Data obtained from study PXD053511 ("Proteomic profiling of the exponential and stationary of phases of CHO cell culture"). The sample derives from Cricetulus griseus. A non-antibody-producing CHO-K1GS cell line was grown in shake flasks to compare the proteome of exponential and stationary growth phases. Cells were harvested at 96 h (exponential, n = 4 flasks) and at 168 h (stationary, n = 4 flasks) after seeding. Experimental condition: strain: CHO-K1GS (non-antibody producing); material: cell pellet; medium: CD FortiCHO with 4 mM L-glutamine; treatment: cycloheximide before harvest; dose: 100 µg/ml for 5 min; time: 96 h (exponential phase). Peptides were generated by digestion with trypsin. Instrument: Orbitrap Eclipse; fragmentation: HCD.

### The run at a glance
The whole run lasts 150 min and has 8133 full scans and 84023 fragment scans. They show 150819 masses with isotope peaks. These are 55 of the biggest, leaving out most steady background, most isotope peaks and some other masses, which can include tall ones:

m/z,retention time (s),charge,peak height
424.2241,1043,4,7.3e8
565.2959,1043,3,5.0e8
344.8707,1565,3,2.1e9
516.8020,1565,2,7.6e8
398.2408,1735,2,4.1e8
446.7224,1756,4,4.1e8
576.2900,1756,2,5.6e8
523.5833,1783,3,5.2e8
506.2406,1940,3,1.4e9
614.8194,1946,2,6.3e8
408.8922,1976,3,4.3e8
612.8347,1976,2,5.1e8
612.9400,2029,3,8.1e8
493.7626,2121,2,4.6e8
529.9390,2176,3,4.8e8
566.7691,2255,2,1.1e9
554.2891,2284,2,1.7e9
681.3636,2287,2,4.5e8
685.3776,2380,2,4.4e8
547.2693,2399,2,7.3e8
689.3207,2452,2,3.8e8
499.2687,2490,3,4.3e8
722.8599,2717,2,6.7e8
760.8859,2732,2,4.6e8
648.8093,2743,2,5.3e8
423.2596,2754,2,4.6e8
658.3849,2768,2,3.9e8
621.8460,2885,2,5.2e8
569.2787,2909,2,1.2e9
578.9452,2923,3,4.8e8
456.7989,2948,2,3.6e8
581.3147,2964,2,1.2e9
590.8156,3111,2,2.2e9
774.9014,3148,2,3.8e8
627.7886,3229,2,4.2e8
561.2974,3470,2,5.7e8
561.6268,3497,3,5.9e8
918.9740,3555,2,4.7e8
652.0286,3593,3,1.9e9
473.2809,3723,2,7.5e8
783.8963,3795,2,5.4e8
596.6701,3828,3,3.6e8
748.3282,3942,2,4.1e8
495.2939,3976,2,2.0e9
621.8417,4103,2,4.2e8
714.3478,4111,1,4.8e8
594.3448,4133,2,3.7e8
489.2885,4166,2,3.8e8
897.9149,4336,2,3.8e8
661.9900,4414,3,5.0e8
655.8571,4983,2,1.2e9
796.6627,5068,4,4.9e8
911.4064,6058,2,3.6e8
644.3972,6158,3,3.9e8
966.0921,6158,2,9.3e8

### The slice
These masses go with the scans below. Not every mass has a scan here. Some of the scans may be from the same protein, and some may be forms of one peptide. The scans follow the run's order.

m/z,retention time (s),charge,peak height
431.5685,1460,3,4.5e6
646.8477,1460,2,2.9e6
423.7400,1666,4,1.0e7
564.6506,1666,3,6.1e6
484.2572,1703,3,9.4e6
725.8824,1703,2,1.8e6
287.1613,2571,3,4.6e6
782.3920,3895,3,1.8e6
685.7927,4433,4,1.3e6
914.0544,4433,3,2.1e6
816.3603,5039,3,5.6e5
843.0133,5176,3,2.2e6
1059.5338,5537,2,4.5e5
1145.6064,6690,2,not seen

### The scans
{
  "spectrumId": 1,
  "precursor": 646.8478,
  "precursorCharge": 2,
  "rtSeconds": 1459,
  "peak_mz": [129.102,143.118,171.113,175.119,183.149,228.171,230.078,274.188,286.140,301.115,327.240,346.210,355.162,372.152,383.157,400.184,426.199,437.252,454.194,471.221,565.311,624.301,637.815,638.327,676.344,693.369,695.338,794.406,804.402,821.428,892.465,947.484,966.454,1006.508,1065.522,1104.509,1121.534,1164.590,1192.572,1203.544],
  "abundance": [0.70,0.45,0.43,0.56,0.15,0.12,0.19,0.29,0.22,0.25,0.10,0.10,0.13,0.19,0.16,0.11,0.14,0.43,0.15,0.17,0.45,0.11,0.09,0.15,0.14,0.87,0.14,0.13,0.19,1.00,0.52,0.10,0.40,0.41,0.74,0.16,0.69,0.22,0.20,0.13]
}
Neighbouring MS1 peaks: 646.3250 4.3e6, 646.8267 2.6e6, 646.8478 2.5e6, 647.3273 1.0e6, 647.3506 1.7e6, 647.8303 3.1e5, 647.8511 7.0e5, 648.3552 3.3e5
Shortlist: {"KVVGDVAYDQAK": "99%"}
Protein: C-1-tetrahydrofolate synthase, cytoplasmic (H671_5g14786, A0A061HZ51)
Annotation:
ion	m/z
y3	346.210
y5	624.301
y6	695.338
y7	794.406
y9	966.454
y10	1065.522
y11	1164.590
b2	228.171
b3	327.240
b9	947.484
y1-H2O	129.102
Looks chimeric with: VADNAQQQYVR (2+), giving b2 171.113, y1 175.119, y2 274.188, b3 286.140, b4 400.184, y3 437.252, b5 471.221, y4 565.311, y5 693.369, y6 821.428, y7 892.465, y8 1006.508, y9 1121.534, y10 1192.572

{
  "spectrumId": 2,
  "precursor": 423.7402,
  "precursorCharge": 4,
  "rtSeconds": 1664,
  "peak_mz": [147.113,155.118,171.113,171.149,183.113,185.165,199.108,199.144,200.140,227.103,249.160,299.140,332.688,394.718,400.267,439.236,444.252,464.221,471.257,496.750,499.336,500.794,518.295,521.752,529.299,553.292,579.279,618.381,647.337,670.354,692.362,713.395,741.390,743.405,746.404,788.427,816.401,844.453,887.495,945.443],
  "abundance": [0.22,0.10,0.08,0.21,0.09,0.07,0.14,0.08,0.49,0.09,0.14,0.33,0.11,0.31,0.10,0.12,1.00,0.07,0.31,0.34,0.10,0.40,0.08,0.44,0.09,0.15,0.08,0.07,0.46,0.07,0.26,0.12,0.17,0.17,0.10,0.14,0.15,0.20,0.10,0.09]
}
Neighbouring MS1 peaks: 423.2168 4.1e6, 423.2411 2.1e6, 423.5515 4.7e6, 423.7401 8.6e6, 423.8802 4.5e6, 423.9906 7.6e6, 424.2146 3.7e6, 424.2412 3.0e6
Shortlist: {"LKETGYIVERPSTAK": "90%"}
Protein: Bcl-2-associated transcription factor 1-like isoform X2 (LOC100764824, A0A9J7G3Q4)
Annotation:
ion	m/z
y1	147.113
y7	788.427
y7 2+	394.718
y8	887.495
y8 2+	444.252
y9 2+	500.794
b5	529.299
b6	692.362
y2-H2O	200.140

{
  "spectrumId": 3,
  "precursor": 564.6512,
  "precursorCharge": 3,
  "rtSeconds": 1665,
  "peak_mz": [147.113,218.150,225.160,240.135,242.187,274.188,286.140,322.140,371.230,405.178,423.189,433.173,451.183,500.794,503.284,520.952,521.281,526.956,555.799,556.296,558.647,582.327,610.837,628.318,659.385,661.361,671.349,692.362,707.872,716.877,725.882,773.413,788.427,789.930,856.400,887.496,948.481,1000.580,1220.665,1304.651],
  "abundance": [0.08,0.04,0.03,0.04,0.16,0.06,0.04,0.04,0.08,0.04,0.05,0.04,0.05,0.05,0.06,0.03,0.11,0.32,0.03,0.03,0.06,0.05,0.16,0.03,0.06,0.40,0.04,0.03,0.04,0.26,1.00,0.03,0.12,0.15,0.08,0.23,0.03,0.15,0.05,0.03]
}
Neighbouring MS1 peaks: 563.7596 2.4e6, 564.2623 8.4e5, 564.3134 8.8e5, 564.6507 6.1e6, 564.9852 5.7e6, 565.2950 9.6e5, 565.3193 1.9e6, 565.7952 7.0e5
The same neutral mass as scan 2, at another charge and at about the same time. Recurring here: scan 2's b6, y1, y7, y8 and y9 2+.
Shortlist: {"LKETGYIVERPSTAK": "99%"}
Protein: Bcl-2-associated transcription factor 1-like isoform X2 (LOC100764824, A0A9J7G3Q4)
Annotation:
ion	m/z
y1	147.113
y2	218.150
y5	503.284
y6	659.385
y7	788.427
y8	887.496
y9	1000.580
y9 2+	500.794
y10 2+	582.327
y11	1220.665
y11 2+	610.837
y12 2+	661.361
y13 2+	725.882
y14 2+	789.930
y14 3+	526.956
b2	242.187
b3	371.230
b6	692.362
b14 2+	773.413
y13-H2O 2+	716.877
b2-NH3	225.160
p-H2O 3+	558.647
PST internal	286.140
TGY internal	322.140
ETGY internal	451.183

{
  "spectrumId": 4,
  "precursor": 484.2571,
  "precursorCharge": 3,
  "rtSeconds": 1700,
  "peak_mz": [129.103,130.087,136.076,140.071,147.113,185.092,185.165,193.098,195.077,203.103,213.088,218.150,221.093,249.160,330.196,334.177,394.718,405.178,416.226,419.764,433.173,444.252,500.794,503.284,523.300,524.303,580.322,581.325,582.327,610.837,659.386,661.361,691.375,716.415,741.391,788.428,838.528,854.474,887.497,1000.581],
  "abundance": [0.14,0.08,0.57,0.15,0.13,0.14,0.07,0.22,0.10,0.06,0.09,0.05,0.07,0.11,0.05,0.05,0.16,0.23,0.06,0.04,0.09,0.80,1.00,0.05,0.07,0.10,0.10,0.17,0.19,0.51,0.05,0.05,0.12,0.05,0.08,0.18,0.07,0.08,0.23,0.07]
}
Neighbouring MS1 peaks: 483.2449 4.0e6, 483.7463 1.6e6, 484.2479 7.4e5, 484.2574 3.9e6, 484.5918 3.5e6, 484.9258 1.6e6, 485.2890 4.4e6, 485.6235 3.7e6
Compared with scan 2, this peptide measures about 241.18 Da lighter. Recurring here: scan 2's y1, y7, y7 2+, y8, y8 2+ and y9 2+.
Shortlist: {"ETGYIVERPSTAK": "99%"}
Protein: Bcl-2-associated transcription factor 1-like isoform X2 (LOC100764824, A0A9J7G3Q4)
Annotation:
ion	m/z
y1	147.113
y2	218.150
y5	503.284
y6	659.386
y6 2+	330.196
y7	788.428
y7 2+	394.718
y8	887.497
y8 2+	444.252
y9	1000.581
y9 2+	500.794
y10 2+	582.327
y11 2+	610.837
y12 2+	661.361
y1-H2O	129.103
y1-NH3	130.087
b2-H2O	213.088
b4-H2O	433.173
a2	203.103
PS internal	185.092
GY-CO internal	193.098
GY internal	221.093
GYI internal	334.177
immonium Y	136.076

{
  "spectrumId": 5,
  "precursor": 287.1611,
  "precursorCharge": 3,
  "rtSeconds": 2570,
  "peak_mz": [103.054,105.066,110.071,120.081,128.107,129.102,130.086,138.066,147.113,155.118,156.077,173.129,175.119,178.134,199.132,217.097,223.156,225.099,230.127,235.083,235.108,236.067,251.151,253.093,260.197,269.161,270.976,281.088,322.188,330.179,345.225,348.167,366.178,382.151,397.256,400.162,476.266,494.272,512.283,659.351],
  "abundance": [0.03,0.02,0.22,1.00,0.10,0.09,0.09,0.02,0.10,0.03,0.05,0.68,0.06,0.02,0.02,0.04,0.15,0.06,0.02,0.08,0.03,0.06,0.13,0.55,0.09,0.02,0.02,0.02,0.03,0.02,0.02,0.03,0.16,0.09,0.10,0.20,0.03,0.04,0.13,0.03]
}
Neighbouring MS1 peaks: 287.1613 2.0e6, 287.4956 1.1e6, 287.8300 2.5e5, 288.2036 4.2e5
Shortlist: {"SIFDHIK": "99%"}
Protein: Bcl-2-associated transcription factor 1-like isoform X2 (LOC100764824, A0A9J7G3Q4)
Annotation:
ion	m/z
y1	147.113
y2	260.197
y3	397.256
y3 2+	199.132
y4	512.283
y5	659.351
y5 2+	330.179
y1-H2O	129.102
y1-NH3	130.086
y4-H2O	494.272
a2	173.129
HI-CO internal	223.156
DH-CO internal	225.099
HI internal	251.151
DH internal	253.093
DHI internal	366.178
FDH internal	400.162
immonium H	110.071
immonium F	120.081

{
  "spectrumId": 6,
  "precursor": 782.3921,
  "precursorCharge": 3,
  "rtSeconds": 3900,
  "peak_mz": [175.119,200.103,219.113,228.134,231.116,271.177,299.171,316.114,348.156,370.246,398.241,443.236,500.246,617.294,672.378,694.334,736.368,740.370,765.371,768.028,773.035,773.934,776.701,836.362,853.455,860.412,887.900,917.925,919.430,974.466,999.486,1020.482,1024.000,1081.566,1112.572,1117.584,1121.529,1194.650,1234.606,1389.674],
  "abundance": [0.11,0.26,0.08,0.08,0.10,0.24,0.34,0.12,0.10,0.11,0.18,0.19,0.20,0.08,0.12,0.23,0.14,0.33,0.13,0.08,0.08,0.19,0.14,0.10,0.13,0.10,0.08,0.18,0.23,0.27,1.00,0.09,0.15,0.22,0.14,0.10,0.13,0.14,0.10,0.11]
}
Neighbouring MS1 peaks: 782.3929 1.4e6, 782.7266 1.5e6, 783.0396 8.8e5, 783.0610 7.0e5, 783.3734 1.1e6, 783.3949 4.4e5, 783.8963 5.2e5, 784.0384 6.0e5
Shortlist: {"AGAVVIDC[+57.0215]GINYIPDDTKPNGR": "99%"}
Protein: C-1-tetrahydrofolate synthase, cytoplasmic (H671_5g14786, A0A061HZ51)
Annotation:
ion	m/z
y1	175.119
y4	443.236
y6	672.378
y9	999.486
y9 2+	500.246
y10	1112.572
y12	1389.674
y15 2+	860.412
y16 2+	917.925
y17 2+	974.466
y18 2+	1024.000
b3	200.103
b4	299.171
b5	398.241
a4	271.177
a5	370.246
IN internal	228.134

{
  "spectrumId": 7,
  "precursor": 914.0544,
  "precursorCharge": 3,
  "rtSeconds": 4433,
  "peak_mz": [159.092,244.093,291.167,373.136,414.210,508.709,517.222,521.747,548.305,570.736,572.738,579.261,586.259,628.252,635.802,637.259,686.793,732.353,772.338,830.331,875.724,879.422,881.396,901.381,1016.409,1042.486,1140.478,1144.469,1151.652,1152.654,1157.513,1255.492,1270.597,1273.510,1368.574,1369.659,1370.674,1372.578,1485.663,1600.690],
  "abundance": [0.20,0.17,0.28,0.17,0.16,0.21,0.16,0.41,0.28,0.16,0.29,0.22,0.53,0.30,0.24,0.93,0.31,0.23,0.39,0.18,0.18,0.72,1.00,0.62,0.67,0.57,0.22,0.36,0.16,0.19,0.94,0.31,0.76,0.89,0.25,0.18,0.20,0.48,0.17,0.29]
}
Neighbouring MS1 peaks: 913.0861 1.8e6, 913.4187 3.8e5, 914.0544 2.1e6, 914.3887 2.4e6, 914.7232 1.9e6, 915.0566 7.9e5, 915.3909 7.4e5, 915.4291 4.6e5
Shortlist: {"GRAEGDWEDQEVLDYFS[+79.9663]DKESGK": "95%"}
Protein: Bcl-2-associated transcription factor 1-like isoform X2 (LOC100764824, A0A9J7G3Q4)
Annotation:
ion	m/z
y3	291.167
y5	548.305
y7	830.331
y9 2+	570.736
y10	1255.492
y10 2+	628.252
y11	1368.574
b4	414.210
b6	586.259
b7	772.338
b8	901.381
b9	1016.409
b9 2+	508.709
b10	1144.469
b10 2+	572.738
b11	1273.510
b11 2+	637.259
b12	1372.578
b12 2+	686.793
b13	1485.663
b14	1600.690
y7-H3PO4	732.353
y8-H3PO4	879.422
y9-H3PO4	1042.486
y9-H3PO4 2+	521.747
y10-H3PO4	1157.513
y10-H3PO4 2+	579.261
y11-H3PO4	1270.597
y11-H3PO4 2+	635.802
y12-H3PO4	1369.659
p-H3PO4 3+	881.396
DQ internal	244.093
EDQ internal	373.136
immonium W	159.092
y12-H3PO4 M+1	1370.674

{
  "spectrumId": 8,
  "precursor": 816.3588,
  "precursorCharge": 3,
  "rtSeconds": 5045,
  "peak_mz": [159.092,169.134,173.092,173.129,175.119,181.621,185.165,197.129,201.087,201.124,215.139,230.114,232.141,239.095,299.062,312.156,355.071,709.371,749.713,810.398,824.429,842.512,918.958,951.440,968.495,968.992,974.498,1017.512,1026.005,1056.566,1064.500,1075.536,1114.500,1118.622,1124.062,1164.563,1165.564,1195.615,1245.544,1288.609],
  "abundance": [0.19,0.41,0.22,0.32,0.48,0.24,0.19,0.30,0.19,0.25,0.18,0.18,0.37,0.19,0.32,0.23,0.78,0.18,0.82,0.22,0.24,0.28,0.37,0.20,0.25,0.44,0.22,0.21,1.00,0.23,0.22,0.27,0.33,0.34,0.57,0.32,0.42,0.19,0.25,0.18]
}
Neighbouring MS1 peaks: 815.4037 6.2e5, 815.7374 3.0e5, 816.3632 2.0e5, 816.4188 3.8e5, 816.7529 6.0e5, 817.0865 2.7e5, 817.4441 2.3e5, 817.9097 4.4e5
Shortlist: {"AEGDWEDQEVLDYFSDKESGK": "60%"}
Protein: Bcl-2-associated transcription factor 1-like isoform X2 (LOC100764824, A0A9J7G3Q4), if the peptide is right
Annotation:
ion	m/z
y11	1288.609
b2	201.087
a2	173.092
a3	230.114
immonium W	159.092

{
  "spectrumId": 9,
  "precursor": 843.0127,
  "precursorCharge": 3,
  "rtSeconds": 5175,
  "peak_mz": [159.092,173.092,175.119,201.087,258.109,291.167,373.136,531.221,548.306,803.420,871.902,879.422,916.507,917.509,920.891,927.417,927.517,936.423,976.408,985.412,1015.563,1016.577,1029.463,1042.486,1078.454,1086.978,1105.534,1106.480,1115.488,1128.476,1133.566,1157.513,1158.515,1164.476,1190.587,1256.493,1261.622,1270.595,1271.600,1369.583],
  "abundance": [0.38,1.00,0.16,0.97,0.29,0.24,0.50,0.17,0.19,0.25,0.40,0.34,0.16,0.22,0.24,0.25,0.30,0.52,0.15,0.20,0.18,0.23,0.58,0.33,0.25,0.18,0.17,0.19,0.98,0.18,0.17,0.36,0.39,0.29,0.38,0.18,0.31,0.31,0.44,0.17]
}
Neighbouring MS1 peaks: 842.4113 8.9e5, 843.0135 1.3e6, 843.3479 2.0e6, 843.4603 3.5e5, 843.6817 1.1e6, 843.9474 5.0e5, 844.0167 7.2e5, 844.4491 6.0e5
Compared with scan 7, this peptide measures about 213.13 Da lighter. Shared peaks include scan 7's y3 and y5. Shifted by that mass: that scan's b4 to 201.087 (b2 here), b6 to 373.136 (b4 here).
Shortlist: {"AEGDWEDQEVLDYFS[+79.9663]DKESGK": "85%"}
Protein: Bcl-2-associated transcription factor 1-like isoform X2 (LOC100764824, A0A9J7G3Q4)
Annotation:
ion	m/z
y3	291.167
y5	548.306
b2	201.087
b3	258.109
b4	373.136
y8-H3PO4	879.422
y9-H3PO4	1042.486
y10-H3PO4	1157.513
y11-H3PO4	1270.595
a2	173.092
immonium W	159.092
y10-H3PO4 M+1	1158.515
y11-H3PO4 M+1	1271.600

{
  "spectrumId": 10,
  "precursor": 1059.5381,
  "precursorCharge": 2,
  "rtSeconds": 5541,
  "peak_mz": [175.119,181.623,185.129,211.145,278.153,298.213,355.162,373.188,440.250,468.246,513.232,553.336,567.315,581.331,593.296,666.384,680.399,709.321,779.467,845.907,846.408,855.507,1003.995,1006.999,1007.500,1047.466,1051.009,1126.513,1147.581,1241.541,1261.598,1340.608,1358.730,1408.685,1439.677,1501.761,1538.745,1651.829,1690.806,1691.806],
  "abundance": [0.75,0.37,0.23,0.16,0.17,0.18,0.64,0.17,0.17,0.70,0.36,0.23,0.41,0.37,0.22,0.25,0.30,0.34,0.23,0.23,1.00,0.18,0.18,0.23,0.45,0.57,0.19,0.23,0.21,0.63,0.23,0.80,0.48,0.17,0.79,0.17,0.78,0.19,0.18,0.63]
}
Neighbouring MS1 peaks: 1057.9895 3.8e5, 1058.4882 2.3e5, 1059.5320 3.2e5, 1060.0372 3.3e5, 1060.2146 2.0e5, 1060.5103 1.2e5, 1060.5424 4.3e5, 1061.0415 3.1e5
Shortlist: {"LALEPGENFC[+57.0215]MGGPGVILSR as its M+1 isotope": "65%"}
Protein: Hexosyltransferase (Chsy1, A0A8C2MTR7), if the peptide is right
Annotation:
ion	m/z
y1	175.119
y9	855.507
y16	1690.806
y16 2+	845.907
b2	185.129
b3	298.213
b6	581.331
a6	553.336
y16 2+ M+1	846.408
y16 M+1	1691.806

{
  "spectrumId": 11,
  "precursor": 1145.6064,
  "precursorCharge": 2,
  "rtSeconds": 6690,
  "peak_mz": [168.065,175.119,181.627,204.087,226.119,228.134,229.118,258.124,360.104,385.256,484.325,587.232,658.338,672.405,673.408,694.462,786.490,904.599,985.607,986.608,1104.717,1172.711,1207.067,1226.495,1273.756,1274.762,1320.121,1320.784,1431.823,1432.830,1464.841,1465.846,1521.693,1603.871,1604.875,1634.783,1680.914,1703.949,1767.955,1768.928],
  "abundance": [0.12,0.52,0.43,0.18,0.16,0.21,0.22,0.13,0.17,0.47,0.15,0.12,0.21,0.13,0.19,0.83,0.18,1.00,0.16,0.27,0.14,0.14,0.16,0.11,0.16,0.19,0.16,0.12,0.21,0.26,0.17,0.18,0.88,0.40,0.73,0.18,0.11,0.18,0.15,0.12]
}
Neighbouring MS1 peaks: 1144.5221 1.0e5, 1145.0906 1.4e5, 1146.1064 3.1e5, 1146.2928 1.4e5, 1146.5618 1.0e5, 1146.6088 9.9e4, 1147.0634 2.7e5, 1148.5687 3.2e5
Shortlist: {"VEFFSSEGSDTSIPIPIVPLR": "99%"}
Protein: Hexosyltransferase (Chsy1, A0A8C2MTR7)
Annotation:
ion	m/z
y1	175.119
y3	385.256
y4	484.325
y6	694.462
y8	904.599
y10	1104.717
y12	1320.784
y14	1464.841
y16	1680.914
y17	1767.955
b2	229.118
y14 M+1	1465.846

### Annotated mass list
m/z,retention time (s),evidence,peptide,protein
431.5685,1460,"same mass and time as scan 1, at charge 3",KVVGDVAYDQAK,"C-1-tetrahydrofolate synthase, cytoplasmic (A0A061HZ51)"
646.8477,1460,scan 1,KVVGDVAYDQAK,"C-1-tetrahydrofolate synthase, cytoplasmic (A0A061HZ51)"
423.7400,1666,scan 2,LKETGYIVERPSTAK,Bcl-2-associated transcription factor 1-like isoform X2 (A0A9J7G3Q4)
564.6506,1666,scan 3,LKETGYIVERPSTAK,Bcl-2-associated transcription factor 1-like isoform X2 (A0A9J7G3Q4)
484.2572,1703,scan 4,ETGYIVERPSTAK,Bcl-2-associated transcription factor 1-like isoform X2 (A0A9J7G3Q4)
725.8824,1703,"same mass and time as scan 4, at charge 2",ETGYIVERPSTAK,Bcl-2-associated transcription factor 1-like isoform X2 (A0A9J7G3Q4)
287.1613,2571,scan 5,SIFDHIK,Bcl-2-associated transcription factor 1-like isoform X2 (A0A9J7G3Q4)
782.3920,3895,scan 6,AGAVVIDC[+57.0215]GINYIPDDTKPNGR,"C-1-tetrahydrofolate synthase, cytoplasmic (A0A061HZ51)"
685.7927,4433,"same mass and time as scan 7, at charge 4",GRAEGDWEDQEVLDYFS[+79.9663]DKESGK,Bcl-2-associated transcription factor 1-like isoform X2 (A0A9J7G3Q4)
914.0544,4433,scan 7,GRAEGDWEDQEVLDYFS[+79.9663]DKESGK,Bcl-2-associated transcription factor 1-like isoform X2 (A0A9J7G3Q4)
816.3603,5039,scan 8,AEGDWEDQEVLDYFSDKESGK (uncertain),"Bcl-2-associated transcription factor 1-like isoform X2 (A0A9J7G3Q4), if the peptide is right"
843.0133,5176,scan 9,AEGDWEDQEVLDYFS[+79.9663]DKESGK,Bcl-2-associated transcription factor 1-like isoform X2 (A0A9J7G3Q4)
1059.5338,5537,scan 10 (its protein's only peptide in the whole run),LALEPGENFC[+57.0215]MGGPGVILSR as its M+1 isotope (uncertain),"Chsy1, if the peptide is right (rests on one peptide)"
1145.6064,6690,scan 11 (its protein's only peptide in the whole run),VEFFSSEGSDTSIPIPIVPLR,Chsy1 (rests on one peptide)

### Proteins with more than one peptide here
- Scans 1 and 6: 2 peptides of C-1-tetrahydrofolate synthase, cytoplasmic (H671_5g14786, A0A061HZ51). These scans cover residues 229-262 of its 947 residues.
- Scans 2, 3, 4, 5, 7 and 9: 5 peptides of Bcl-2-associated transcription factor 1-like isoform X2 (LOC100764824, A0A9J7G3Q4). These scans cover residues 368-390, 460-474 and 586-592 of its 920 residues. Scan 8 may belong here too.